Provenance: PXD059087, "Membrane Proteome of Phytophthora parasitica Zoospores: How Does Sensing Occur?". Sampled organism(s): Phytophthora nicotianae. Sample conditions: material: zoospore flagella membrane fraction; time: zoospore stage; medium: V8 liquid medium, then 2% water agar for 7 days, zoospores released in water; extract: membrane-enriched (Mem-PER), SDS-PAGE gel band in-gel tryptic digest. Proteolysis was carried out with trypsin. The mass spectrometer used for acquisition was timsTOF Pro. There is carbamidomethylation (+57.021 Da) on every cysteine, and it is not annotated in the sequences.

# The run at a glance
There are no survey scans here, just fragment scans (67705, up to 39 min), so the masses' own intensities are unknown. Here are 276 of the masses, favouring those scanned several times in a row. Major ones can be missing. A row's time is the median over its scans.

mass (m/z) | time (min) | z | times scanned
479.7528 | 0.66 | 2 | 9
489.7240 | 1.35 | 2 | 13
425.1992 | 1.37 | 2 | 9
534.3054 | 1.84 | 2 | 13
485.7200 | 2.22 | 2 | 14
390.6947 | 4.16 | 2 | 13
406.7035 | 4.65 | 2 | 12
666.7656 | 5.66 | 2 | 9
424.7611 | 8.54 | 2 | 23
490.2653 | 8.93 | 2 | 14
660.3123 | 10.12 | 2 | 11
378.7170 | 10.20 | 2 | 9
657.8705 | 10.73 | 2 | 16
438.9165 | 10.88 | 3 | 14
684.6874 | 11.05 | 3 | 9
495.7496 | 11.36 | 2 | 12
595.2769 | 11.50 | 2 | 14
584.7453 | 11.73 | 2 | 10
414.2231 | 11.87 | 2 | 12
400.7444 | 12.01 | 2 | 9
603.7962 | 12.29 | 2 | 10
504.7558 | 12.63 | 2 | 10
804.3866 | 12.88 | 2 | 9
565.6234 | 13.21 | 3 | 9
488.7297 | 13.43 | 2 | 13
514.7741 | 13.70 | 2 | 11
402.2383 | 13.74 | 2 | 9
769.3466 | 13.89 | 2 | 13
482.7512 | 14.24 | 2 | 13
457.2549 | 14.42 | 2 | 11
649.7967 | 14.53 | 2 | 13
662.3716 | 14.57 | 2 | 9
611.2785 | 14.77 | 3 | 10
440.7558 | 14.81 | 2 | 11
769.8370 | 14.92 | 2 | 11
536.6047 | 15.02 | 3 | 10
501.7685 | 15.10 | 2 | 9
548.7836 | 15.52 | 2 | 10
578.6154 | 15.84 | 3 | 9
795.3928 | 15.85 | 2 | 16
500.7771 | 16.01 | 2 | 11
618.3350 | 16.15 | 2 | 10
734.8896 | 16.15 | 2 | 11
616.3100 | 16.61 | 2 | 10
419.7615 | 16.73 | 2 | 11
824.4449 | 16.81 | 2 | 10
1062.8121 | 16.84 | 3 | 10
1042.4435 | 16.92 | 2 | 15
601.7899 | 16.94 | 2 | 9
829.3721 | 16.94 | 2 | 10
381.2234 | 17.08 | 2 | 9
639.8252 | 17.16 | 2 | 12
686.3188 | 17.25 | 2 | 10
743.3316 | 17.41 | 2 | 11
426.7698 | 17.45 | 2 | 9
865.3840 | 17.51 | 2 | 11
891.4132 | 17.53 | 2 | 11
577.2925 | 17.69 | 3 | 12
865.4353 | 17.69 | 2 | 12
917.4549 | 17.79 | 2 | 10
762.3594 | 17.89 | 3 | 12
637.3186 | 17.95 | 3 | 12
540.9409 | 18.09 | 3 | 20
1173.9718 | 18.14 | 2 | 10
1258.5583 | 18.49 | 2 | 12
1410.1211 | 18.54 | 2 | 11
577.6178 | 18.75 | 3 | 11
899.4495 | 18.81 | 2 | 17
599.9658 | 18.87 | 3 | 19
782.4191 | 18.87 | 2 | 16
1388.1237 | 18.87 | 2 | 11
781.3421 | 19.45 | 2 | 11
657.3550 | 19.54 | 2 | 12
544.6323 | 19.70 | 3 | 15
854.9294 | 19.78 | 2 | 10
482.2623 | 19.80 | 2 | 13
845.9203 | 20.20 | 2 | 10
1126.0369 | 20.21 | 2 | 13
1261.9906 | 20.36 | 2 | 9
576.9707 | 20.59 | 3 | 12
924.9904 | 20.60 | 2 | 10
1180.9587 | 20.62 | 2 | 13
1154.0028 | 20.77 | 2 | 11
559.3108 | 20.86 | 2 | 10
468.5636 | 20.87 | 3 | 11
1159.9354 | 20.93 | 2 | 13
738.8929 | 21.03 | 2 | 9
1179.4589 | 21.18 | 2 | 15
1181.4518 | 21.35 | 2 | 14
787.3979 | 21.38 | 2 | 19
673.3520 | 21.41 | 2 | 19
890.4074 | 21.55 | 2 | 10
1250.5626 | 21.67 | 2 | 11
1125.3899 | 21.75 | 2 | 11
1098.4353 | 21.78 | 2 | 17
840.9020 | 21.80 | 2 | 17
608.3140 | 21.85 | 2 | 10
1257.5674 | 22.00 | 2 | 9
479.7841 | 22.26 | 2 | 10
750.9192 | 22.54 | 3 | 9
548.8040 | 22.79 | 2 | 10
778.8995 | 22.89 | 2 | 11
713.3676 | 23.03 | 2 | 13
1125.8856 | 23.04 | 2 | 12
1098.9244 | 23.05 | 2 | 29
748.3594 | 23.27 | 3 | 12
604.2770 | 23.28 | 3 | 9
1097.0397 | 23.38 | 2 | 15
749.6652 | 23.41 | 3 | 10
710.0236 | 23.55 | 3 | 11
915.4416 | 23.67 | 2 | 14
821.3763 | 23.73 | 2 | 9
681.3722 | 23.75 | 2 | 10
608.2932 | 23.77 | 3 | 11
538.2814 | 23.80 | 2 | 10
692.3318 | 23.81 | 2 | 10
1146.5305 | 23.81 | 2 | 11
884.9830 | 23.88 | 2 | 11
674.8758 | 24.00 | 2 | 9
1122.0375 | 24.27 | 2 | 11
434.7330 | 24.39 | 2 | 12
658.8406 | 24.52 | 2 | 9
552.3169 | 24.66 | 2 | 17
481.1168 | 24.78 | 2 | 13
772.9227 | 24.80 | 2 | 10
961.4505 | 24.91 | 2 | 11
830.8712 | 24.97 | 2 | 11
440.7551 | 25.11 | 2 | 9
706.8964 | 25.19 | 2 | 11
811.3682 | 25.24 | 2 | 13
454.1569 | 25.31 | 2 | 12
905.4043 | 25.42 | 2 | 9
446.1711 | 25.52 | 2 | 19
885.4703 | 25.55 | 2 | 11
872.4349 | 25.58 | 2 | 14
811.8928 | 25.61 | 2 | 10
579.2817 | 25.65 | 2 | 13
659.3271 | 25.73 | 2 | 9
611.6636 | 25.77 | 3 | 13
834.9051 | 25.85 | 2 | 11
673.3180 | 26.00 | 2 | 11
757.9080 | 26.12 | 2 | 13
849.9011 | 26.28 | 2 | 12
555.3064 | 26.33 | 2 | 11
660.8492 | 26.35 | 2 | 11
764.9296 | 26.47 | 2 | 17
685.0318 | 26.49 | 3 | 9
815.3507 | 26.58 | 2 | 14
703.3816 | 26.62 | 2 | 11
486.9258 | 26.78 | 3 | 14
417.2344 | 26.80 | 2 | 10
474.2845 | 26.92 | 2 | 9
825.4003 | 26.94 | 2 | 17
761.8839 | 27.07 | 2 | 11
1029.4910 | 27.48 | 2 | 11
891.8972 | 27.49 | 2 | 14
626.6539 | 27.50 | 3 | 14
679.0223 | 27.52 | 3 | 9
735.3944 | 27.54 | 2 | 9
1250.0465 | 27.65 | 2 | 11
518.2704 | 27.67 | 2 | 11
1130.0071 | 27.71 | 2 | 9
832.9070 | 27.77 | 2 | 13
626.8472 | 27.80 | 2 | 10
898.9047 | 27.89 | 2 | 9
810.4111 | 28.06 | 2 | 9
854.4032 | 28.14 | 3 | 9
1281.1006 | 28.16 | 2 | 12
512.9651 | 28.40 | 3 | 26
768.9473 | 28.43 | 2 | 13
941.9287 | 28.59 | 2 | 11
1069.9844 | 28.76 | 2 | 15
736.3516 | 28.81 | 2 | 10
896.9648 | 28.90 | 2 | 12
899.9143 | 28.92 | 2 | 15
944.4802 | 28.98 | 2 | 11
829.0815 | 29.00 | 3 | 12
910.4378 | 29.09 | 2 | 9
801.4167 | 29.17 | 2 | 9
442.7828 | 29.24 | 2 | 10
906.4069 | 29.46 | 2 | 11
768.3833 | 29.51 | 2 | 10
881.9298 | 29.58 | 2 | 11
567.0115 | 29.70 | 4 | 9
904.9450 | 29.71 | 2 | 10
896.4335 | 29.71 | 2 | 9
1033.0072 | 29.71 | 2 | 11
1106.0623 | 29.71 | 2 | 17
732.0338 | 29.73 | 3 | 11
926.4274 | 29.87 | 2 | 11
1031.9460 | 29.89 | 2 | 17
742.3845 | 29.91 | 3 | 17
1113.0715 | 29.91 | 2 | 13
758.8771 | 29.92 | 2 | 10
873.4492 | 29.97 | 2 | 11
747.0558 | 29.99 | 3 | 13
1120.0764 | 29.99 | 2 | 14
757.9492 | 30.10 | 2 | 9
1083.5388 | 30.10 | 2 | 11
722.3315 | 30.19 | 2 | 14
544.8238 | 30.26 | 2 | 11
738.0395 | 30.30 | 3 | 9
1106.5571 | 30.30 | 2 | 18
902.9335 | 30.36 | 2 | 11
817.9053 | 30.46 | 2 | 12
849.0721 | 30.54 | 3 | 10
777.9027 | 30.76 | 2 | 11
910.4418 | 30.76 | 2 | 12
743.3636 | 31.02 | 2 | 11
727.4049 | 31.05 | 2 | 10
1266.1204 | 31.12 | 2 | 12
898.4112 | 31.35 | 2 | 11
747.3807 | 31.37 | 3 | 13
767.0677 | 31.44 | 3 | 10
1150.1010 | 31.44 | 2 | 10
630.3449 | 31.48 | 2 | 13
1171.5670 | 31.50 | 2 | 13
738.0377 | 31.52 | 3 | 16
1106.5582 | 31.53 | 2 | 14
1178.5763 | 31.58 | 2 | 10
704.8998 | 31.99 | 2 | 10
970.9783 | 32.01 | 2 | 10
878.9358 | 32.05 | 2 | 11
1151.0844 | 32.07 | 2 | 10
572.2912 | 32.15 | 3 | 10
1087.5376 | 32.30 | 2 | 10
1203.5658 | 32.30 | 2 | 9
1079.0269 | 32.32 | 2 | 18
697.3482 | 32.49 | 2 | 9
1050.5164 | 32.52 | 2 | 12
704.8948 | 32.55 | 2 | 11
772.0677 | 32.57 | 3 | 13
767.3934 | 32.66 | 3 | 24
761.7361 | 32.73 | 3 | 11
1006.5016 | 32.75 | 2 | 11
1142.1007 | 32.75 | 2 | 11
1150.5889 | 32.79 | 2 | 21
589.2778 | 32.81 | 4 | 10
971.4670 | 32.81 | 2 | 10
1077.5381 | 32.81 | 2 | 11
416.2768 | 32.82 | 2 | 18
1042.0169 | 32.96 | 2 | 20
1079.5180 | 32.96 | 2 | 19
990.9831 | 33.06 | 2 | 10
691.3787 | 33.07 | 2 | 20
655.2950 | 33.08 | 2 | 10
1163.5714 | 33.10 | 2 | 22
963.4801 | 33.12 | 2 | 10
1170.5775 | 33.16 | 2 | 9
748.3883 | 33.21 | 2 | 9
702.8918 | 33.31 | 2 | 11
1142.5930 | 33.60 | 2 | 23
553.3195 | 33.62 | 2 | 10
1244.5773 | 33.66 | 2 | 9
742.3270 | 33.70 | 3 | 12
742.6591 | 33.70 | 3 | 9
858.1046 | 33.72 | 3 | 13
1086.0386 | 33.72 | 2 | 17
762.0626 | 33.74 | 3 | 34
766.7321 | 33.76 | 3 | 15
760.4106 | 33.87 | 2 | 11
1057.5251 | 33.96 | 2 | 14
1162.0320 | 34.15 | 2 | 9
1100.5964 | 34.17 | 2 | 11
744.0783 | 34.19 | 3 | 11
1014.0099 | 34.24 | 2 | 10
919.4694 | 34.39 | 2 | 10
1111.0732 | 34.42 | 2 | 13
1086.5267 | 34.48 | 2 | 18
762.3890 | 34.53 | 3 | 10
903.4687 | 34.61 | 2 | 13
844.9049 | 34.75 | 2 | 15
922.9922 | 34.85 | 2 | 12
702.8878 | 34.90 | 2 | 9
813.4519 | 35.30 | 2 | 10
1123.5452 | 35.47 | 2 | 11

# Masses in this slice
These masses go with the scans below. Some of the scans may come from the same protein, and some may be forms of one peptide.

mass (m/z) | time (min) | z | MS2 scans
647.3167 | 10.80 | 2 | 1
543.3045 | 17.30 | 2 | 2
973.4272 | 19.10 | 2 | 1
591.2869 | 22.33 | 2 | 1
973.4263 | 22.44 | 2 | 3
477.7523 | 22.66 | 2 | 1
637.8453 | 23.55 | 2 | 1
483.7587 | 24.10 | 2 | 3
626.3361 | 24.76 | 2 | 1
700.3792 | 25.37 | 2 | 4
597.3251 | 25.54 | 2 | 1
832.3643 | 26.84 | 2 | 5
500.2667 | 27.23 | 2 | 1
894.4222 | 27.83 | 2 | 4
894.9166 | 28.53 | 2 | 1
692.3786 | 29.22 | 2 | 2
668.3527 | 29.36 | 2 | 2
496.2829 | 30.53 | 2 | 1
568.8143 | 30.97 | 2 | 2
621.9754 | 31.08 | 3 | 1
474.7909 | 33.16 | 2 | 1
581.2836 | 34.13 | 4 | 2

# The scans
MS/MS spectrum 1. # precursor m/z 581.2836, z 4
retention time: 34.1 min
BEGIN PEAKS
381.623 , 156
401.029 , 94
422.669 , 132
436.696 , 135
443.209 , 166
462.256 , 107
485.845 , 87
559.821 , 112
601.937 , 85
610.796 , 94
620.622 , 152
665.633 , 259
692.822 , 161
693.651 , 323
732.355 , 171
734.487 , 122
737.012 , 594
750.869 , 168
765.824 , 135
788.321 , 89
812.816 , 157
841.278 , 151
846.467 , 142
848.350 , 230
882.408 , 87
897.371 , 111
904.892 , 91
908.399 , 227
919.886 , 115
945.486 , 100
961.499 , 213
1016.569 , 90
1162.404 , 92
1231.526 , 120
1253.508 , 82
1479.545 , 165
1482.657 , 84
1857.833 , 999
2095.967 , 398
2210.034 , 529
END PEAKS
Best hit: no reliable match

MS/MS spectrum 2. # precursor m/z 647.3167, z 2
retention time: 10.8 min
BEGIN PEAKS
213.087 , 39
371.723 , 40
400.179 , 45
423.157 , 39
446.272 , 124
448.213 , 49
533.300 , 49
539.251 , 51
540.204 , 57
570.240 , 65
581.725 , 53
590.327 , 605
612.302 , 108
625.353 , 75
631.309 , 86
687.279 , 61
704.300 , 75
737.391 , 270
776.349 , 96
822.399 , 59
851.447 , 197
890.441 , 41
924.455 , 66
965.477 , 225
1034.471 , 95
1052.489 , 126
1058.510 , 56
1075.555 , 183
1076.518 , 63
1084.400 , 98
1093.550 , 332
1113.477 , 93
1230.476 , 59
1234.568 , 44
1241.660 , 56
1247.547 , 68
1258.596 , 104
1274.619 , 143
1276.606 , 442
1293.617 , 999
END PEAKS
Best hit: AEQNNFGSATVR (0.99)
Fragment matches:
BEGIN PEAKS
213.087 , 39 <unassigned>
371.723 , 40 <unassigned>
400.179 , 45 <unassigned>
423.157 , 39 <unassigned>
446.272 , 124 <y4>
448.213 , 49 <unassigned>
533.300 , 49 <y5>
539.251 , 51 <unassigned>
540.204 , 57 <b5-NH3>
570.240 , 65 <unassigned>
581.725 , 53 <unassigned>
590.327 , 605 <y6>
612.302 , 108 <unassigned>
625.353 , 75 <unassigned>
631.309 , 86 <unassigned>
687.279 , 61 <b6-NH3>
704.300 , 75 <b6>
737.391 , 270 <y7>
776.349 , 96 <unassigned>
822.399 , 59 <unassigned>
851.447 , 197 <y8>
890.441 , 41 <unassigned>
924.455 , 66 <unassigned>
965.477 , 225 <y9>
1034.471 , 95 <unassigned>
1052.489 , 126 <unassigned>
1058.510 , 56 <unassigned>
1075.555 , 183 <unassigned>
1076.518 , 63 <y10-NH3>
1084.400 , 98 <unassigned>
1093.550 , 332 <y10>
1113.477 , 93 <unassigned>
1230.476 , 59 <unassigned>
1234.568 , 44 <unassigned>
1241.660 , 56 <unassigned>
1247.547 , 68 <unassigned>
1258.596 , 104 <unassigned>
1274.619 , 143 <unassigned>
1276.606 , 442 <unassigned>
1293.617 , 999 <precursor>
END PEAKS

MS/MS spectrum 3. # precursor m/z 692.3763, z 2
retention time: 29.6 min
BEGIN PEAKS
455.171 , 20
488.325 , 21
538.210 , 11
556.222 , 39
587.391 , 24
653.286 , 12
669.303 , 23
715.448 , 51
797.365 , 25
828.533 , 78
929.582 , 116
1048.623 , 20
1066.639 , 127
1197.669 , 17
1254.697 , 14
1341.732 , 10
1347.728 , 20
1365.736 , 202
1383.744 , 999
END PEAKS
Best hit: (ac)-SGMHTLQVTLVR (0.99)
Fragment matches:
BEGIN PEAKS
455.171 , 20 <b4>
488.325 , 21 <y4>
538.210 , 11 <b5-H2O>
556.222 , 39 <b5>
587.391 , 24 <y5>
653.286 , 12 <unassigned>
669.303 , 23 <b6>
715.448 , 51 <y6>
797.365 , 25 <b7>
828.533 , 78 <y7>
929.582 , 116 <y8>
1048.623 , 20 <y9-H2O>
1066.639 , 127 <y9>
1197.669 , 17 <y10>
1254.697 , 14 <y11>
1341.732 , 10 <unassigned>
1347.728 , 20 <unassigned>
1365.736 , 202 <unassigned>
1383.744 , 999 <precursor>
END PEAKS

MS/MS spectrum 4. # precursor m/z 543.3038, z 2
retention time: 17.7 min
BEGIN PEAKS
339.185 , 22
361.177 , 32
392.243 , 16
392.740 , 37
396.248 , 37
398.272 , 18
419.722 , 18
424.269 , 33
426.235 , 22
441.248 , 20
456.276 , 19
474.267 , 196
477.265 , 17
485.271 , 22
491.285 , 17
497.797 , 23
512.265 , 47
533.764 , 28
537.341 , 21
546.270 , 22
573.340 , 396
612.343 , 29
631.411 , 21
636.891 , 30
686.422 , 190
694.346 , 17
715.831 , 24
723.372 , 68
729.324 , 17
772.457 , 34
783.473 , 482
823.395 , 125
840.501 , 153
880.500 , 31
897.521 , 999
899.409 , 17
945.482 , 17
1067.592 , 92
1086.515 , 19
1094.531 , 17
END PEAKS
Best hit: STGGPIVLGER (0.99)
Fragment matches:
BEGIN PEAKS
339.185 , 22 <unassigned>
361.177 , 32 <unassigned>
392.243 , 16 <y7++>
392.740 , 37 <unassigned>
396.248 , 37 <unassigned>
398.272 , 18 <unassigned>
419.722 , 18 <unassigned>
424.269 , 33 <unassigned>
426.235 , 22 <unassigned>
441.248 , 20 <unassigned>
456.276 , 19 <unassigned>
474.267 , 196 <y4>
477.265 , 17 <unassigned>
485.271 , 22 <unassigned>
491.285 , 17 <unassigned>
497.797 , 23 <unassigned>
512.265 , 47 <unassigned>
533.764 , 28 <unassigned>
537.341 , 21 <unassigned>
546.270 , 22 <unassigned>
573.340 , 396 <y5>
612.343 , 29 <b7>
631.411 , 21 <unassigned>
636.891 , 30 <unassigned>
686.422 , 190 <y6>
694.346 , 17 <unassigned>
715.831 , 24 <unassigned>
723.372 , 68 <unassigned>
729.324 , 17 <unassigned>
772.457 , 34 <unassigned>
783.473 , 482 <y7>
823.395 , 125 <unassigned>
840.501 , 153 <y8>
880.500 , 31 <y9-NH3>
897.521 , 999 <y9>
899.409 , 17 <unassigned>
945.482 , 17 <unassigned>
1067.592 , 92 <unassigned>
1086.515 , 19 <unassigned>
1094.531 , 17 <unassigned>
END PEAKS

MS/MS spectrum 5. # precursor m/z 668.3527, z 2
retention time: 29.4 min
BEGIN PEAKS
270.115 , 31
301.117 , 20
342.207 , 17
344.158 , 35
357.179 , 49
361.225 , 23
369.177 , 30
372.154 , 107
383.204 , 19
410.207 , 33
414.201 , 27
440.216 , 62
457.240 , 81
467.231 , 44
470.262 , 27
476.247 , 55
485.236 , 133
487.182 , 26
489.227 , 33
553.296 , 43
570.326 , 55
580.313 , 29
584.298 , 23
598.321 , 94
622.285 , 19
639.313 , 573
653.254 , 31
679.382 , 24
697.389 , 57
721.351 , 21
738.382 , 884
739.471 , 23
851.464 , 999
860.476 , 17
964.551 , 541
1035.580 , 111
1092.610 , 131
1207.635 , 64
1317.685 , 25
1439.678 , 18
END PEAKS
Best hit: GADGALLVYDVSR (0.99)
Fragment matches:
BEGIN PEAKS
270.115 , 31 <unassigned>
301.117 , 20 <b4>
342.207 , 17 <unassigned>
344.158 , 35 <a5>
357.179 , 49 <int DGAL>
361.225 , 23 <y3>
369.177 , 30 <unassigned>
372.154 , 107 <b5>
383.204 , 19 <unassigned>
410.207 , 33 <unassigned>
414.201 , 27 <unassigned>
440.216 , 62 <unassigned>
457.240 , 81 <a6>
467.231 , 44 <b6-H2O>
470.262 , 27 <unassigned>
476.247 , 55 <y4>
485.236 , 133 <b6>
487.182 , 26 <unassigned>
489.227 , 33 <unassigned>
553.296 , 43 <unassigned>
570.326 , 55 <a7>
580.313 , 29 <b7-H2O>
584.298 , 23 <unassigned>
598.321 , 94 <b7>
622.285 , 19 <y5-NH3>
639.313 , 573 <y5>
653.254 , 31 <unassigned>
679.382 , 24 <b8-H2O>
697.389 , 57 <b8>
721.351 , 21 <y6-NH3>
738.382 , 884 <y6>
739.471 , 23 <unassigned>
851.464 , 999 <y7>
860.476 , 17 <unassigned>
964.551 , 541 <y8>
1035.580 , 111 <y9>
1092.610 , 131 <y10>
1207.635 , 64 <y11>
1317.685 , 25 <unassigned>
1439.678 , 18 <unassigned>
END PEAKS

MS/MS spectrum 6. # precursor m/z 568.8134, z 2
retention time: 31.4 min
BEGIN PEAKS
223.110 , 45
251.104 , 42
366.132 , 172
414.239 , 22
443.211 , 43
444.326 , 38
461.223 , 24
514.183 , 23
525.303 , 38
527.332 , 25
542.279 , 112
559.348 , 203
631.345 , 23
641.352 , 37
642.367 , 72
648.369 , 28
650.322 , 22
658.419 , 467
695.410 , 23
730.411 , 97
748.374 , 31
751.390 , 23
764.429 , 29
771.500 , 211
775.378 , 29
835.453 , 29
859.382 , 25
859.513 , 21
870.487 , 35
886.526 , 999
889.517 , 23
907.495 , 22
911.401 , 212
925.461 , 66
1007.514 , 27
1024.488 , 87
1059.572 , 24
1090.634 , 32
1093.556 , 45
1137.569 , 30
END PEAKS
Best hit: SYDLVDVVVK (0.99)
Fragment matches:
BEGIN PEAKS
223.110 , 45 <a2>
251.104 , 42 <b2>
366.132 , 172 <b3>
414.239 , 22 <unassigned>
443.211 , 43 <unassigned>
444.326 , 38 <y4>
461.223 , 24 <unassigned>
514.183 , 23 <unassigned>
525.303 , 38 <y9++>
527.332 , 25 <unassigned>
542.279 , 112 <unassigned>
559.348 , 203 <y5>
631.345 , 23 <unassigned>
641.352 , 37 <unassigned>
642.367 , 72 <unassigned>
648.369 , 28 <unassigned>
650.322 , 22 <unassigned>
658.419 , 467 <y6>
695.410 , 23 <unassigned>
730.411 , 97 <unassigned>
748.374 , 31 <unassigned>
751.390 , 23 <unassigned>
764.429 , 29 <unassigned>
771.500 , 211 <y7>
775.378 , 29 <unassigned>
835.453 , 29 <unassigned>
859.382 , 25 <unassigned>
859.513 , 21 <unassigned>
870.487 , 35 <unassigned>
886.526 , 999 <y8>
889.517 , 23 <unassigned>
907.495 , 22 <unassigned>
911.401 , 212 <unassigned>
925.461 , 66 <unassigned>
1007.514 , 27 <unassigned>
1024.488 , 87 <unassigned>
1059.572 , 24 <unassigned>
1090.634 , 32 <unassigned>
1093.556 , 45 <unassigned>
1137.569 , 30 <unassigned>
END PEAKS

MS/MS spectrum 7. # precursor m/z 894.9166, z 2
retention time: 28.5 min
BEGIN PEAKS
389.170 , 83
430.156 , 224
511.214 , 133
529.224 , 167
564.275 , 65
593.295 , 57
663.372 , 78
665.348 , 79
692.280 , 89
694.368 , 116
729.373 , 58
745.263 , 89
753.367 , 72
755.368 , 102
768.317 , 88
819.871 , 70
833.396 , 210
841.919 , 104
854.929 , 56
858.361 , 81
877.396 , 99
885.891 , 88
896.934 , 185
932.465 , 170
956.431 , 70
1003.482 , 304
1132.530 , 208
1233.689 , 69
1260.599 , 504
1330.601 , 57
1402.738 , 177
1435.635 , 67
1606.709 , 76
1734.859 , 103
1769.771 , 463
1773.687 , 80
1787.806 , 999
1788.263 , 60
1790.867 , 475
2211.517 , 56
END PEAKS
Best hit: EDANVQQ(deam)AVDEELEAK (0.90)
Fragment matches:
BEGIN PEAKS
389.170 , 83 <unassigned>
430.156 , 224 <b4>
511.214 , 133 <b5-H2O>
529.224 , 167 <b5>
564.275 , 65 <unassigned>
593.295 , 57 <unassigned>
663.372 , 78 <unassigned>
665.348 , 79 <unassigned>
692.280 , 89 <unassigned>
694.368 , 116 <unassigned>
729.373 , 58 <unassigned>
745.263 , 89 <unassigned>
753.367 , 72 <unassigned>
755.368 , 102 <unassigned>
768.317 , 88 <b7-H2O>
819.871 , 70 <unassigned>
833.396 , 210 <y7>
841.919 , 104 <unassigned>
854.929 , 56 <unassigned>
858.361 , 81 <unassigned>
877.396 , 99 <unassigned>
885.891 , 88 <precursor-H2O++>
896.934 , 185 <unassigned>
932.465 , 170 <y8>
956.431 , 70 <b9>
1003.482 , 304 <y9>
1132.530 , 208 <y10>
1233.689 , 69 <unassigned>
1260.599 , 504 <y11>
1330.601 , 57 <unassigned>
1402.738 , 177 <unassigned>
1435.635 , 67 <unassigned>
1606.709 , 76 <unassigned>
1734.859 , 103 <unassigned>
1769.771 , 463 <unassigned>
1773.687 , 80 <unassigned>
1787.806 , 999 <unassigned>
1788.263 , 60 <unassigned>
1790.867 , 475 <unassigned>
2211.517 , 56 <unassigned>
END PEAKS

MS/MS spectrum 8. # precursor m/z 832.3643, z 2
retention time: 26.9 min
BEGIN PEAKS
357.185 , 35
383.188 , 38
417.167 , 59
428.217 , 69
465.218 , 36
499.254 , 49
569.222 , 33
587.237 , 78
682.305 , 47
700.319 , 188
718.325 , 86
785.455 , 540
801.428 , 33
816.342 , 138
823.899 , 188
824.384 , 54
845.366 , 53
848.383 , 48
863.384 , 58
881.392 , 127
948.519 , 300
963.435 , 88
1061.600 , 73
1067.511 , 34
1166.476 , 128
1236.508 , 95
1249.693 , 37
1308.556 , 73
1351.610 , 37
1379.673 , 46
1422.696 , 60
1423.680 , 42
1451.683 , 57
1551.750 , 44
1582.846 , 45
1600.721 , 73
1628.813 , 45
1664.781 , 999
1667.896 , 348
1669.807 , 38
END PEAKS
Best hit: AGDLAASDFGFM(ox)GM(ox)GGK (0.90)
Fragment matches:
BEGIN PEAKS
357.185 , 35 <unassigned>
383.188 , 38 <unassigned>
417.167 , 59 <unassigned>
428.217 , 69 <b5>
465.218 , 36 <y5>
499.254 , 49 <b6>
569.222 , 33 <unassigned>
587.237 , 78 <unassigned>
682.305 , 47 <unassigned>
700.319 , 188 <unassigned>
718.325 , 86 <unassigned>
785.455 , 540 <unassigned>
801.428 , 33 <unassigned>
816.342 , 138 <y8>
823.899 , 188 <unassigned>
824.384 , 54 <unassigned>
845.366 , 53 <unassigned>
848.383 , 48 <b9>
863.384 , 58 <unassigned>
881.392 , 127 <unassigned>
948.519 , 300 <unassigned>
963.435 , 88 <unassigned>
1061.600 , 73 <unassigned>
1067.511 , 34 <unassigned>
1166.476 , 128 <unassigned>
1236.508 , 95 <y12>
1249.693 , 37 <unassigned>
1308.556 , 73 <unassigned>
1351.610 , 37 <unassigned>
1379.673 , 46 <unassigned>
1422.696 , 60 <unassigned>
1423.680 , 42 <unassigned>
1451.683 , 57 <unassigned>
1551.750 , 44 <unassigned>
1582.846 , 45 <unassigned>
1600.721 , 73 <unassigned>
1628.813 , 45 <unassigned>
1664.781 , 999 <unassigned>
1667.896 , 348 <unassigned>
1669.807 , 38 <unassigned>
END PEAKS

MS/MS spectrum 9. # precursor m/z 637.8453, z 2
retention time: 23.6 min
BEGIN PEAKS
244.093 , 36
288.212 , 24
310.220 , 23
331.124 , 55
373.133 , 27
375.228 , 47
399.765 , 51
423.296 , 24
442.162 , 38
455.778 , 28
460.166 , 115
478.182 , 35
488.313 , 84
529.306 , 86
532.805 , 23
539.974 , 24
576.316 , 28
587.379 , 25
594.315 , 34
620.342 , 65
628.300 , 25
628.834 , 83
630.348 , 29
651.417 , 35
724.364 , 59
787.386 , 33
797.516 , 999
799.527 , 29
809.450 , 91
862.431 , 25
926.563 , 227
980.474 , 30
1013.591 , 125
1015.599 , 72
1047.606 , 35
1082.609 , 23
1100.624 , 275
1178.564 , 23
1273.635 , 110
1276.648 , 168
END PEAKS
Best hit: no peptide assigned

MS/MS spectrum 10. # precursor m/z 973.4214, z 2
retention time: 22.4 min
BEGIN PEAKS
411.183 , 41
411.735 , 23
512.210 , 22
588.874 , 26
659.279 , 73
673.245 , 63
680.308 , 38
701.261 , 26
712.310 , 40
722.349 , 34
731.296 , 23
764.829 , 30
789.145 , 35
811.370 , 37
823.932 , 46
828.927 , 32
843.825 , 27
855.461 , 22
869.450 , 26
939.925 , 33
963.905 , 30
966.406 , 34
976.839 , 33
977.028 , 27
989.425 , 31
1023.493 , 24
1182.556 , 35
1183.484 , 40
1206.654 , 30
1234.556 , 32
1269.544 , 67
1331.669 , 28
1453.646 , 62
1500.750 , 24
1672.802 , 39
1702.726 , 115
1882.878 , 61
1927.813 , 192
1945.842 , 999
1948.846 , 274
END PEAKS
Best hit: NENATFSNQEVEM(ox)AMSK (0.45) / NENATFSNQEVEMAM(ox)SK (0.45)
Fragment matches, assuming the first:
BEGIN PEAKS
411.183 , 41 <unassigned>
411.735 , 23 <unassigned>
512.210 , 22 <b5-H2O>
588.874 , 26 <unassigned>
659.279 , 73 <b6-H2O>
673.245 , 63 <unassigned>
680.308 , 38 <unassigned>
701.261 , 26 <unassigned>
712.310 , 40 <y6>
722.349 , 34 <unassigned>
731.296 , 23 <unassigned>
764.829 , 30 <unassigned>
789.145 , 35 <unassigned>
811.370 , 37 <y7>
823.932 , 46 <unassigned>
828.927 , 32 <unassigned>
843.825 , 27 <unassigned>
855.461 , 22 <unassigned>
869.450 , 26 <unassigned>
939.925 , 33 <unassigned>
963.905 , 30 <unassigned>
966.406 , 34 <unassigned>
976.839 , 33 <unassigned>
977.028 , 27 <unassigned>
989.425 , 31 <unassigned>
1023.493 , 24 <unassigned>
1182.556 , 35 <unassigned>
1183.484 , 40 <unassigned>
1206.654 , 30 <unassigned>
1234.556 , 32 <b11>
1269.544 , 67 <y11>
1331.669 , 28 <unassigned>
1453.646 , 62 <unassigned>
1500.750 , 24 <unassigned>
1672.802 , 39 <unassigned>
1702.726 , 115 <y15>
1882.878 , 61 <unassigned>
1927.813 , 192 <unassigned>
1945.842 , 999 <precursor>
1948.846 , 274 <unassigned>
END PEAKS

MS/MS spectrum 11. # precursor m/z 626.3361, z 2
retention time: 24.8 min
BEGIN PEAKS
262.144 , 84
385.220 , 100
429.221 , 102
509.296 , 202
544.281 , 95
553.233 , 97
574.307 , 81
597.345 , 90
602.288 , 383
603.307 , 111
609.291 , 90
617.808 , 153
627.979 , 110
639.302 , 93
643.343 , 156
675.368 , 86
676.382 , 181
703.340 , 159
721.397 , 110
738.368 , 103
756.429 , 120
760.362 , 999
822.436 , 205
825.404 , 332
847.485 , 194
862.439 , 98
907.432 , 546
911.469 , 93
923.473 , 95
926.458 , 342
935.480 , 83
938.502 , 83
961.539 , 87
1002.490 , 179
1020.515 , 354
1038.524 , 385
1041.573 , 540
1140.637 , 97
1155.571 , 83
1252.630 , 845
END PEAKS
Best hit: not identified
A peptide near this m/z would explain some peaks: MTLFGTPQDSR (2+), giving y5 (602.29) | y6 (703.34) | y7 (760.36) | y8 (907.43) | y9 (1020.52)

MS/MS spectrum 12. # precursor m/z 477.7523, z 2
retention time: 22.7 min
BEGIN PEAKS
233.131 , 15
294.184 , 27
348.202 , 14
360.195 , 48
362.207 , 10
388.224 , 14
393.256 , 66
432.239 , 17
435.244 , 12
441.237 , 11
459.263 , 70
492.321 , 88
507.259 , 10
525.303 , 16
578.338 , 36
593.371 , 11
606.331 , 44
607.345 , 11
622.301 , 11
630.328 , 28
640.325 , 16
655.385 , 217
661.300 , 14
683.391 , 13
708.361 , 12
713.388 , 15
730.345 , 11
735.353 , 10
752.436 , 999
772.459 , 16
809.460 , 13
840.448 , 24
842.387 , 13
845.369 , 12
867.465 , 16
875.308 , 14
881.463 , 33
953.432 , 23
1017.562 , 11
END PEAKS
Best hit: SDPYVVFK (0.99)
Fragment matches:
BEGIN PEAKS
233.131 , 15 <unassigned>
294.184 , 27 <y2>
348.202 , 14 <unassigned>
360.195 , 48 <int PYV>
362.207 , 10 <int YVV>
388.224 , 14 <unassigned>
393.256 , 66 <y3>
432.239 , 17 <unassigned>
435.244 , 12 <unassigned>
441.237 , 11 <unassigned>
459.263 , 70 <int PYVV>
492.321 , 88 <y4>
507.259 , 10 <unassigned>
525.303 , 16 <unassigned>
578.338 , 36 <unassigned>
593.371 , 11 <unassigned>
606.331 , 44 <int PYVVF>
607.345 , 11 <unassigned>
622.301 , 11 <unassigned>
630.328 , 28 <unassigned>
640.325 , 16 <unassigned>
655.385 , 217 <y5>
661.300 , 14 <unassigned>
683.391 , 13 <unassigned>
708.361 , 12 <unassigned>
713.388 , 15 <unassigned>
730.345 , 11 <unassigned>
735.353 , 10 <unassigned>
752.436 , 999 <y6>
772.459 , 16 <unassigned>
809.460 , 13 <unassigned>
840.448 , 24 <unassigned>
842.387 , 13 <unassigned>
845.369 , 12 <unassigned>
867.465 , 16 <y7>
875.308 , 14 <unassigned>
881.463 , 33 <unassigned>
953.432 , 23 <unassigned>
1017.562 , 11 <unassigned>
END PEAKS

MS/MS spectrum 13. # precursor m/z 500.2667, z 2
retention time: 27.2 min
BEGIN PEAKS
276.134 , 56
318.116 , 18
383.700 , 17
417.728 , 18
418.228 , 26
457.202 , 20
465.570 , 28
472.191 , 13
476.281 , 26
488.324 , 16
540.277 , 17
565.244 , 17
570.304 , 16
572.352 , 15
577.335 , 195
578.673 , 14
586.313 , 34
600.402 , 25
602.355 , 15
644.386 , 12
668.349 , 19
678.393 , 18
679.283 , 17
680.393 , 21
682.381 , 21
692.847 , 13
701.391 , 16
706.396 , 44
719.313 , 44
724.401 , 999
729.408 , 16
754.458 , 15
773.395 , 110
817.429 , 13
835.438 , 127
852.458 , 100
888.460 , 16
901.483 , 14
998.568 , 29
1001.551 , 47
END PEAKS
Best hit: FQFTLTSR (0.99)
Fragment matches:
BEGIN PEAKS
276.134 , 56 <b2>
318.116 , 18 <unassigned>
383.700 , 17 <unassigned>
417.728 , 18 <y7-H2O++>
418.228 , 26 <unassigned>
457.202 , 20 <unassigned>
465.570 , 28 <unassigned>
472.191 , 13 <unassigned>
476.281 , 26 <y4>
488.324 , 16 <unassigned>
540.277 , 17 <unassigned>
565.244 , 17 <unassigned>
570.304 , 16 <unassigned>
572.352 , 15 <unassigned>
577.335 , 195 <y5>
578.673 , 14 <unassigned>
586.313 , 34 <unassigned>
600.402 , 25 <unassigned>
602.355 , 15 <unassigned>
644.386 , 12 <unassigned>
668.349 , 19 <unassigned>
678.393 , 18 <unassigned>
679.283 , 17 <unassigned>
680.393 , 21 <unassigned>
682.381 , 21 <unassigned>
692.847 , 13 <unassigned>
701.391 , 16 <unassigned>
706.396 , 44 <y6-H2O>
719.313 , 44 <unassigned>
724.401 , 999 <y6>
729.408 , 16 <unassigned>
754.458 , 15 <unassigned>
773.395 , 110 <unassigned>
817.429 , 13 <unassigned>
835.438 , 127 <y7-NH3>
852.458 , 100 <y7>
888.460 , 16 <unassigned>
901.483 , 14 <unassigned>
998.568 , 29 <unassigned>
1001.551 , 47 <unassigned>
END PEAKS

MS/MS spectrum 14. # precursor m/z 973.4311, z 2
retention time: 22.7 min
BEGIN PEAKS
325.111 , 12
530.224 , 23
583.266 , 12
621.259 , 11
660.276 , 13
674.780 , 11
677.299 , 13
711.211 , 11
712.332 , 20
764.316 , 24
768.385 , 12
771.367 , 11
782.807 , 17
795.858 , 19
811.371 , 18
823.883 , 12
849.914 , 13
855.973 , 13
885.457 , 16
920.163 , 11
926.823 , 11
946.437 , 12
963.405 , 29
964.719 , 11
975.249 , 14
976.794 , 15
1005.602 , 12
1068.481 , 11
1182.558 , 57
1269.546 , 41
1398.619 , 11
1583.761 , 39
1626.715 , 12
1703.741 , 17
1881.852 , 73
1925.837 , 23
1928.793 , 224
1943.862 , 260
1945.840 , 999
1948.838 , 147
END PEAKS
Best hit: NENATFSNQEVEM(ox)AMSK (0.45) / NENATFSNQEVEMAM(ox)SK (0.40)
Fragment matches, assuming the first:
BEGIN PEAKS
325.111 , 12 <unassigned>
530.224 , 23 <b5>
583.266 , 12 <y5>
621.259 , 11 <unassigned>
660.276 , 13 <b6-NH3>
674.780 , 11 <unassigned>
677.299 , 13 <b6>
711.211 , 11 <unassigned>
712.332 , 20 <unassigned>
764.316 , 24 <b7>
768.385 , 12 <unassigned>
771.367 , 11 <unassigned>
782.807 , 17 <unassigned>
795.858 , 19 <unassigned>
811.371 , 18 <y7>
823.883 , 12 <unassigned>
849.914 , 13 <unassigned>
855.973 , 13 <unassigned>
885.457 , 16 <unassigned>
920.163 , 11 <unassigned>
926.823 , 11 <unassigned>
946.437 , 12 <unassigned>
963.405 , 29 <unassigned>
964.719 , 11 <unassigned>
975.249 , 14 <unassigned>
976.794 , 15 <unassigned>
1005.602 , 12 <unassigned>
1068.481 , 11 <y9>
1182.558 , 57 <unassigned>
1269.546 , 41 <y11>
1398.619 , 11 <y12-H2O>
1583.761 , 39 <unassigned>
1626.715 , 12 <unassigned>
1703.741 , 17 <unassigned>
1881.852 , 73 <unassigned>
1925.837 , 23 <unassigned>
1928.793 , 224 <unassigned>
1943.862 , 260 <unassigned>
1945.840 , 999 <precursor>
1948.838 , 147 <unassigned>
END PEAKS

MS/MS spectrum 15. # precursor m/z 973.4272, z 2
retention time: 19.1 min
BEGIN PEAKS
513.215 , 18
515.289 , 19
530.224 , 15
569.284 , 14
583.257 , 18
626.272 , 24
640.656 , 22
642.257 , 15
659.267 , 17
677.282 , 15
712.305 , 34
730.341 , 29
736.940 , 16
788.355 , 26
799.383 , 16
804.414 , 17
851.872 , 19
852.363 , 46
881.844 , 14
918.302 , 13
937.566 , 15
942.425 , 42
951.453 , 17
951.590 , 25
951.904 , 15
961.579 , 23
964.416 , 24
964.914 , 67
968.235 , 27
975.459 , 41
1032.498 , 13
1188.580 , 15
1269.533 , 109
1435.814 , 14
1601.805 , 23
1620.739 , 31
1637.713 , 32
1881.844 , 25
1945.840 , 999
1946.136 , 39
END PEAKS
Best hit: NENATFSNQEVEMAM(ox)SK (0.45) / NENATFSNQEVEM(ox)AMSK (0.45)
Fragment matches, assuming the first:
BEGIN PEAKS
513.215 , 18 <unassigned>
515.289 , 19 <unassigned>
530.224 , 15 <b5>
569.284 , 14 <unassigned>
583.257 , 18 <y5>
626.272 , 24 <y11-H2O++>
640.656 , 22 <unassigned>
642.257 , 15 <unassigned>
659.267 , 17 <b6-H2O>
677.282 , 15 <b6>
712.305 , 34 <y6>
730.341 , 29 <unassigned>
736.940 , 16 <unassigned>
788.355 , 26 <unassigned>
799.383 , 16 <unassigned>
804.414 , 17 <unassigned>
851.872 , 19 <y15++>
852.363 , 46 <unassigned>
881.844 , 14 <unassigned>
918.302 , 13 <unassigned>
937.566 , 15 <unassigned>
942.425 , 42 <unassigned>
951.453 , 17 <unassigned>
951.590 , 25 <unassigned>
951.904 , 15 <unassigned>
961.579 , 23 <unassigned>
964.416 , 24 <precursor-H2O++>
964.914 , 67 <precursor-NH3++>
968.235 , 27 <unassigned>
975.459 , 41 <unassigned>
1032.498 , 13 <unassigned>
1188.580 , 15 <unassigned>
1269.533 , 109 <y11>
1435.814 , 14 <unassigned>
1601.805 , 23 <unassigned>
1620.739 , 31 <unassigned>
1637.713 , 32 <unassigned>
1881.844 , 25 <unassigned>
1945.840 , 999 <unassigned>
1946.136 , 39 <unassigned>
END PEAKS

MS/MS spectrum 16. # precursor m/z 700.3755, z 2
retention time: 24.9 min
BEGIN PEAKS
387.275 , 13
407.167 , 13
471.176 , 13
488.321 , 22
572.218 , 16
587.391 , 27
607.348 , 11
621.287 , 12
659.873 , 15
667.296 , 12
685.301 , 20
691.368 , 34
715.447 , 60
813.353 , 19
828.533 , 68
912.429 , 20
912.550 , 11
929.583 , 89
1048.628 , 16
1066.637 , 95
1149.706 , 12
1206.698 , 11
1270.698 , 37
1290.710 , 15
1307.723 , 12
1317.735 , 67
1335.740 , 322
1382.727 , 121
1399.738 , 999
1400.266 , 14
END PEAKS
Compared with scan 3, the neutral mass is about 16.00 Da heavier. Shared peaks include that scan's y4, y5, y6, y7, y8 and y9. Shifted by that mass: scan 3's b5 to 572.22, b6 to 685.30, b7 to 813.35, y11 to 1270.70.
Best hit: (ac)-SGM(ox)HTLQVTLVR (0.99)
Fragment matches:
BEGIN PEAKS
387.275 , 13 <y3>
407.167 , 13 <b4-CH4SO>
471.176 , 13 <unassigned>
488.321 , 22 <y4>
572.218 , 16 <b5>
587.391 , 27 <y5>
607.348 , 11 <y10++>
621.287 , 12 <unassigned>
659.873 , 15 <unassigned>
667.296 , 12 <b6-H2O>
685.301 , 20 <b6>
691.368 , 34 <precursor-H2O++>
715.447 , 60 <y6>
813.353 , 19 <b7>
828.533 , 68 <y7>
912.429 , 20 <b8>
912.550 , 11 <y8-NH3>
929.583 , 89 <y8>
1048.628 , 16 <y9-H2O>
1066.637 , 95 <y9>
1149.706 , 12 <unassigned>
1206.698 , 11 <y11-CH4SO>
1270.698 , 37 <y11>
1290.710 , 15 <unassigned>
1307.723 , 12 <unassigned>
1317.735 , 67 <unassigned>
1335.740 , 322 <unassigned>
1382.727 , 121 <unassigned>
1399.738 , 999 <precursor>
1400.266 , 14 <unassigned>
END PEAKS

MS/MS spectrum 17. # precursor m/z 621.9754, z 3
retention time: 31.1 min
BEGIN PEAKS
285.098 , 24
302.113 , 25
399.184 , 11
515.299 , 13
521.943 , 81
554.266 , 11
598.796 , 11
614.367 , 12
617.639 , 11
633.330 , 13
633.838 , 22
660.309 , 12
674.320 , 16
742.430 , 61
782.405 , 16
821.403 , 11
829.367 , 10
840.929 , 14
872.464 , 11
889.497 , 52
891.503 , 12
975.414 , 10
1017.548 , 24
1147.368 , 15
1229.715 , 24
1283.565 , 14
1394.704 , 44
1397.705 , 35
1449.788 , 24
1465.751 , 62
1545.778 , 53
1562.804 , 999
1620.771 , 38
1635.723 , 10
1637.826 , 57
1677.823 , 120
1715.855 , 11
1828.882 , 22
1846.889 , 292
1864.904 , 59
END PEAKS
Best hit: WDPAETFQFQVDRPK (0.99)
Fragment matches:
BEGIN PEAKS
285.098 , 24 <unassigned>
302.113 , 25 <b2>
399.184 , 11 <unassigned>
515.299 , 13 <y4>
521.943 , 81 <unassigned>
554.266 , 11 <unassigned>
598.796 , 11 <unassigned>
614.367 , 12 <y5>
617.639 , 11 <unassigned>
633.330 , 13 <y10++>
633.838 , 22 <unassigned>
660.309 , 12 <unassigned>
674.320 , 16 <int PAETFQ>
742.430 , 61 <y6>
782.405 , 16 <unassigned>
821.403 , 11 <unassigned>
829.367 , 10 <b7-H2O>
840.929 , 14 <unassigned>
872.464 , 11 <y7-NH3>
889.497 , 52 <y7>
891.503 , 12 <unassigned>
975.414 , 10 <b8>
1017.548 , 24 <y8>
1147.368 , 15 <unassigned>
1229.715 , 24 <unassigned>
1283.565 , 14 <unassigned>
1394.704 , 44 <y11>
1397.705 , 35 <unassigned>
1449.788 , 24 <unassigned>
1465.751 , 62 <y12>
1545.778 , 53 <y13-NH3>
1562.804 , 999 <y13>
1620.771 , 38 <b13>
1635.723 , 10 <unassigned>
1637.826 , 57 <unassigned>
1677.823 , 120 <y14>
1715.855 , 11 <unassigned>
1828.882 , 22 <unassigned>
1846.889 , 292 <unassigned>
1864.904 , 59 <unassigned>
END PEAKS

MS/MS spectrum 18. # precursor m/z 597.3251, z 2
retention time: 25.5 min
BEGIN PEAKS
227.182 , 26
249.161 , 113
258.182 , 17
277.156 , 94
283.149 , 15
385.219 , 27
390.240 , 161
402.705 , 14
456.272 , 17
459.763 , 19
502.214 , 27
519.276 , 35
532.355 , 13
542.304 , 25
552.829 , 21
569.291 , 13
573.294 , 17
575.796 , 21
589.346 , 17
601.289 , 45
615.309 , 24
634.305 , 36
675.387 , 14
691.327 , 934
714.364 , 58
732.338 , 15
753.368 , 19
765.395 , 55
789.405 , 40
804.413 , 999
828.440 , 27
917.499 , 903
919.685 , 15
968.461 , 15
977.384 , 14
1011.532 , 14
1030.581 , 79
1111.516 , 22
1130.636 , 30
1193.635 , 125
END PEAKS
Best hit: YIIIGDSEVGK (0.99)
Fragment matches:
BEGIN PEAKS
227.182 , 26 <unassigned>
249.161 , 113 <a2>
258.182 , 17 <unassigned>
277.156 , 94 <b2>
283.149 , 15 <unassigned>
385.219 , 27 <unassigned>
390.240 , 161 <b3>
402.705 , 14 <y8++>
456.272 , 17 <unassigned>
459.763 , 19 <unassigned>
502.214 , 27 <unassigned>
519.276 , 35 <y5>
532.355 , 13 <unassigned>
542.304 , 25 <unassigned>
552.829 , 21 <unassigned>
569.291 , 13 <unassigned>
573.294 , 17 <unassigned>
575.796 , 21 <unassigned>
589.346 , 17 <unassigned>
601.289 , 45 <unassigned>
615.309 , 24 <unassigned>
634.305 , 36 <y6>
675.387 , 14 <unassigned>
691.327 , 934 <y7>
714.364 , 58 <unassigned>
732.338 , 15 <unassigned>
753.368 , 19 <unassigned>
765.395 , 55 <unassigned>
789.405 , 40 <unassigned>
804.413 , 999 <y8>
828.440 , 27 <unassigned>
917.499 , 903 <y9>
919.685 , 15 <unassigned>
968.461 , 15 <unassigned>
977.384 , 14 <unassigned>
1011.532 , 14 <unassigned>
1030.581 , 79 <y10>
1111.516 , 22 <unassigned>
1130.636 , 30 <unassigned>
1193.635 , 125 <unassigned>
END PEAKS

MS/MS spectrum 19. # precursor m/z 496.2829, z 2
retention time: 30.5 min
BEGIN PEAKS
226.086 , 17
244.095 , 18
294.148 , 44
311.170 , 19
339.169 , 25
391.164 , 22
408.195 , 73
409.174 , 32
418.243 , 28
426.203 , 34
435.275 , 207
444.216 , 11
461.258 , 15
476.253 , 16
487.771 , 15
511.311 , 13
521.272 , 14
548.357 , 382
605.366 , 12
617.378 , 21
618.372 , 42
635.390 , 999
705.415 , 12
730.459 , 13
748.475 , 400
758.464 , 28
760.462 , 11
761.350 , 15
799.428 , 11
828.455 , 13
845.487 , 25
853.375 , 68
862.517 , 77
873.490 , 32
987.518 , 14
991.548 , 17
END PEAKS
Best hit: ENISIFLR (0.99)
Fragment matches:
BEGIN PEAKS
226.086 , 17 <b2-H2O>
244.095 , 18 <b2>
294.148 , 44 <unassigned>
311.170 , 19 <unassigned>
339.169 , 25 <b3-H2O>
391.164 , 22 <unassigned>
408.195 , 73 <unassigned>
409.174 , 32 <unassigned>
418.243 , 28 <y3-NH3>
426.203 , 34 <b4-H2O>
435.275 , 207 <y3>
444.216 , 11 <b4>
461.258 , 15 <unassigned>
476.253 , 16 <unassigned>
487.771 , 15 <precursor-NH3++>
511.311 , 13 <unassigned>
521.272 , 14 <unassigned>
548.357 , 382 <y4>
605.366 , 12 <unassigned>
617.378 , 21 <y5-H2O>
618.372 , 42 <unassigned>
635.390 , 999 <y5>
705.415 , 12 <unassigned>
730.459 , 13 <y6-H2O>
748.475 , 400 <y6>
758.464 , 28 <unassigned>
760.462 , 11 <unassigned>
761.350 , 15 <unassigned>
799.428 , 11 <unassigned>
828.455 , 13 <unassigned>
845.487 , 25 <y7-NH3>
853.375 , 68 <unassigned>
862.517 , 77 <y7>
873.490 , 32 <unassigned>
987.518 , 14 <unassigned>
991.548 , 17 <unassigned>
END PEAKS

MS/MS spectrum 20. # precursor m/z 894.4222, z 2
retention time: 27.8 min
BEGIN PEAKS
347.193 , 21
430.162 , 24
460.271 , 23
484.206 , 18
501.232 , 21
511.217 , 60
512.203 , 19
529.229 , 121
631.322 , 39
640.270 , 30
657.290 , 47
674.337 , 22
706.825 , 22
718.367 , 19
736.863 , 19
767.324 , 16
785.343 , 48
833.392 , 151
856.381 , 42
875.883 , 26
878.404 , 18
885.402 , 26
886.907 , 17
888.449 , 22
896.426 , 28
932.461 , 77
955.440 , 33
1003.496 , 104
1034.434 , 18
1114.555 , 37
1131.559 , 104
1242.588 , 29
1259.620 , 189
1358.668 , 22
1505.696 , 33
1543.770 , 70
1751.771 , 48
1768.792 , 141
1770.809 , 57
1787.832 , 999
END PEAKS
Compared with scan 7, this peptide measures about 0.99 Da lighter. Recurring here: that scan's b4, b5, y7, y8 and y9. Shifted by that mass: scan 7's b9 to 955.44, y10 to 1131.56, y11 to 1259.62.
Best hit: EDANVQQAVDEELEAK (0.99)
Fragment matches:
BEGIN PEAKS
347.193 , 21 <y3>
430.162 , 24 <b4>
460.271 , 23 <y4>
484.206 , 18 <unassigned>
501.232 , 21 <a5>
511.217 , 60 <b5-H2O>
512.203 , 19 <b5-NH3>
529.229 , 121 <b5>
631.322 , 39 <unassigned>
640.270 , 30 <b6-NH3>
657.290 , 47 <b6>
674.337 , 22 <unassigned>
706.825 , 22 <unassigned>
718.367 , 19 <y6>
736.863 , 19 <y13++>
767.324 , 16 <b7-H2O>
785.343 , 48 <b7>
833.392 , 151 <y7>
856.381 , 42 <b8>
875.883 , 26 <unassigned>
878.404 , 18 <unassigned>
885.402 , 26 <precursor-H2O++>
886.907 , 17 <unassigned>
888.449 , 22 <unassigned>
896.426 , 28 <unassigned>
932.461 , 77 <y8>
955.440 , 33 <b9>
1003.496 , 104 <y9>
1034.434 , 18 <unassigned>
1114.555 , 37 <unassigned>
1131.559 , 104 <y10>
1242.588 , 29 <y11-NH3>
1259.620 , 189 <y11>
1358.668 , 22 <y12>
1505.696 , 33 <unassigned>
1543.770 , 70 <y14>
1751.771 , 48 <unassigned>
1768.792 , 141 <unassigned>
1770.809 , 57 <unassigned>
1787.832 , 999 <precursor>
END PEAKS

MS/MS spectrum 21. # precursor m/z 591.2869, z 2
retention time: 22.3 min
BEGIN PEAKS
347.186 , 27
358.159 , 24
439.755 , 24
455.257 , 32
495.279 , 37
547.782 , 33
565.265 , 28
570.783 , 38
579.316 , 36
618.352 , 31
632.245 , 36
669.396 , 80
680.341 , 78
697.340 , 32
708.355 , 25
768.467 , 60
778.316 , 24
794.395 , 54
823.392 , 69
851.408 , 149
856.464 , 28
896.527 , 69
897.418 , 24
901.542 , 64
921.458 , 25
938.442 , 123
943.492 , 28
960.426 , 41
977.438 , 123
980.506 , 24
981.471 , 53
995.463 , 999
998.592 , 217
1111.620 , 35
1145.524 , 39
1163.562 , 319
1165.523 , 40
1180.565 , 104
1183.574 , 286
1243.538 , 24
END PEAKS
Best hit: SVGSGNWFEAK (0.99)
Fragment matches:
BEGIN PEAKS
347.186 , 27 <unassigned>
358.159 , 24 <unassigned>
439.755 , 24 <unassigned>
455.257 , 32 <unassigned>
495.279 , 37 <unassigned>
547.782 , 33 <unassigned>
565.265 , 28 <unassigned>
570.783 , 38 <unassigned>
579.316 , 36 <unassigned>
618.352 , 31 <unassigned>
632.245 , 36 <unassigned>
669.396 , 80 <unassigned>
680.341 , 78 <y5>
697.340 , 32 <unassigned>
708.355 , 25 <unassigned>
768.467 , 60 <unassigned>
778.316 , 24 <unassigned>
794.395 , 54 <y6>
823.392 , 69 <unassigned>
851.408 , 149 <y7>
856.464 , 28 <unassigned>
896.527 , 69 <unassigned>
897.418 , 24 <unassigned>
901.542 , 64 <unassigned>
921.458 , 25 <unassigned>
938.442 , 123 <y8>
943.492 , 28 <unassigned>
960.426 , 41 <unassigned>
977.438 , 123 <y9-H2O>
980.506 , 24 <unassigned>
981.471 , 53 <unassigned>
995.463 , 999 <y9>
998.592 , 217 <unassigned>
1111.620 , 35 <unassigned>
1145.524 , 39 <unassigned>
1163.562 , 319 <unassigned>
1165.523 , 40 <unassigned>
1180.565 , 104 <unassigned>
1183.574 , 286 <unassigned>
1243.538 , 24 <unassigned>
END PEAKS

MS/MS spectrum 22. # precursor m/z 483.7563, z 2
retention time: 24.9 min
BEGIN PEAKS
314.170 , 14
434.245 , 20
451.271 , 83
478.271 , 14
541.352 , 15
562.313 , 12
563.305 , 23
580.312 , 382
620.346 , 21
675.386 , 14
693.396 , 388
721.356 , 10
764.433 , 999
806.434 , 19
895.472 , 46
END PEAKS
Best hit: AMAIEYLR (0.99)
Fragment matches:
BEGIN PEAKS
314.170 , 14 <int AIE>
434.245 , 20 <y3-NH3>
451.271 , 83 <y3>
478.271 , 14 <unassigned>
541.352 , 15 <unassigned>
562.313 , 12 <unassigned>
563.305 , 23 <unassigned>
580.312 , 382 <y4>
620.346 , 21 <unassigned>
675.386 , 14 <y5-H2O>
693.396 , 388 <y5>
721.356 , 10 <unassigned>
764.433 , 999 <y6>
806.434 , 19 <unassigned>
895.472 , 46 <y7>
END PEAKS

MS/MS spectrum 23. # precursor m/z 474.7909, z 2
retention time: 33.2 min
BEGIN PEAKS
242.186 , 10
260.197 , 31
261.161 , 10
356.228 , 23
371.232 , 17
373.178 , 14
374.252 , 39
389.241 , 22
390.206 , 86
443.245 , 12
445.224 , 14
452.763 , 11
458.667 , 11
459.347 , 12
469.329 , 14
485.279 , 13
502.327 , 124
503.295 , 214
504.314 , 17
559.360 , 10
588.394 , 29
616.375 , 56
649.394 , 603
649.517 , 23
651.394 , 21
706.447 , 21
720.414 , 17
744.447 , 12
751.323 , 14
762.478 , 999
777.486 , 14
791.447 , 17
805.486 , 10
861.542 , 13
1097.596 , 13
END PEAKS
Best hit: SVLFLEIK (0.99)
Fragment matches:
BEGIN PEAKS
242.186 , 10 <y2-H2O>
260.197 , 31 <y2>
261.161 , 10 <int LF>
356.228 , 23 <unassigned>
371.232 , 17 <y3-H2O>
373.178 , 14 <unassigned>
374.252 , 39 <unassigned>
389.241 , 22 <y3>
390.206 , 86 <int FLE>
443.245 , 12 <unassigned>
445.224 , 14 <unassigned>
452.763 , 11 <unassigned>
458.667 , 11 <unassigned>
459.347 , 12 <unassigned>
469.329 , 14 <unassigned>
485.279 , 13 <unassigned>
502.327 , 124 <y4>
503.295 , 214 <unassigned>
504.314 , 17 <unassigned>
559.360 , 10 <unassigned>
588.394 , 29 <unassigned>
616.375 , 56 <unassigned>
649.394 , 603 <y5>
649.517 , 23 <unassigned>
651.394 , 21 <unassigned>
706.447 , 21 <unassigned>
720.414 , 17 <unassigned>
744.447 , 12 <unassigned>
751.323 , 14 <unassigned>
762.478 , 999 <y6>
777.486 , 14 <unassigned>
791.447 , 17 <unassigned>
805.486 , 10 <unassigned>
861.542 , 13 <y7>
1097.596 , 13 <unassigned>
END PEAKS

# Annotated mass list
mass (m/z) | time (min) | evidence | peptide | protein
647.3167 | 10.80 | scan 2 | AEQNNFGSATVR | Endosomal protein P24B (A0A0W8C882)
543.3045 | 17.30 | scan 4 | STGGPIVLGER | Dynactin subunit 6 (A0A0W8DA57)
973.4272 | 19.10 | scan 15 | NENATFSNQEVEMAM(ox)SK (site uncertain) | Ras GTPase-activating protein rng2 (A0A0W8CJJ8)
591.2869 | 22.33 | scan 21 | SVGSGNWFEAK | Dynactin subunit 6 (A0A0W8DA57)
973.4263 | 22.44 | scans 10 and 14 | NENATFSNQEVEM(ox)AMSK (site uncertain) | Ras GTPase-activating protein rng2 (A0A0W8CJJ8)
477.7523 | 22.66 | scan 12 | SDPYVVFK | Calmodulin protein (W2M7B4)
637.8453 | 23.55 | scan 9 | unknown | -
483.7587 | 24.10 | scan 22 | AMAIEYLR | Ras GTPase-activating protein rng2 (A0A0W8CJJ8)
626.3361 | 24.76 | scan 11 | unknown | -
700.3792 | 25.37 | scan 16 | (ac)-SGM(ox)HTLQVTLVR | Calmodulin protein (W2M7B4)
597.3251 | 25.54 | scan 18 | YIIIGDSEVGK | Ras-related protein RABB1b (W2JHH1)
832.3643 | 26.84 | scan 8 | AGDLAASDFGFM(ox)GM(ox)GGK | Calmodulin protein (W2M7B4)
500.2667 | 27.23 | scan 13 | FQFTLTSR | Endosomal protein P24B (A0A0W8C882)
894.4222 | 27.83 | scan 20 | EDANVQQAVDEELEAK | Ras GTPase-activating protein rng2 (A0A0W8CJJ8)
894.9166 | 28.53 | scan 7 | EDANVQQ(deam)AVDEELEAK | Ras GTPase-activating protein rng2 (A0A0W8CJJ8)
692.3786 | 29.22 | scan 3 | (ac)-SGMHTLQVTLVR | Calmodulin protein (W2M7B4)
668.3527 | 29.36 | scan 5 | GADGALLVYDVSR | Ras-related protein RABB1b (W2JHH1)
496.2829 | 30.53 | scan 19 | ENISIFLR | Ras GTPase-activating protein rng2 (A0A0W8CJJ8)
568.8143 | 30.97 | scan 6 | SYDLVDVVVK | Endosomal protein P24B (A0A0W8C882)
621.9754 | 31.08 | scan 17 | WDPAETFQFQVDRPK | Calmodulin protein (W2M7B4)
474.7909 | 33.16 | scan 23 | SVLFLEIK | Calmodulin protein (W2M7B4)
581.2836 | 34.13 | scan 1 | unknown | -

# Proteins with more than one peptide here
- Scans 2, 6 and 13: 3 peptides of Endosomal protein P24B (AM587_10016940, A0A0W8C882). These scans cover residues 26-33, 62-71 and 83-94 of its 369 residues.
- Scans 3, 8, 12, 16, 17 and 23: 5 peptides of Calmodulin protein (AM587_10016039, W2M7B4). These scans cover residues 2-38, 57-71 and 127-134 of its 250 residues.
- Scans 4 and 21: 2 peptides of Dynactin subunit 6 (AM588_10004047, A0A0W8DA57). These scans cover residues 39-49 and 84-94 of its 741 residues.
- Scans 5 and 18: 2 peptides of Ras-related protein RABB1b (AM587_10017440, W2JHH1). These scans cover residues 8-18 and 77-89 of its 207 residues.
- Scans 7, 10, 14, 15, 19, 20 and 22: 4 peptides of Ras GTPase-activating protein rng2 (AM587_10012495, A0A0W8CJJ8). These scans cover residues 40-47, 116-123, 175-191 and 469-484 of its 497 residues.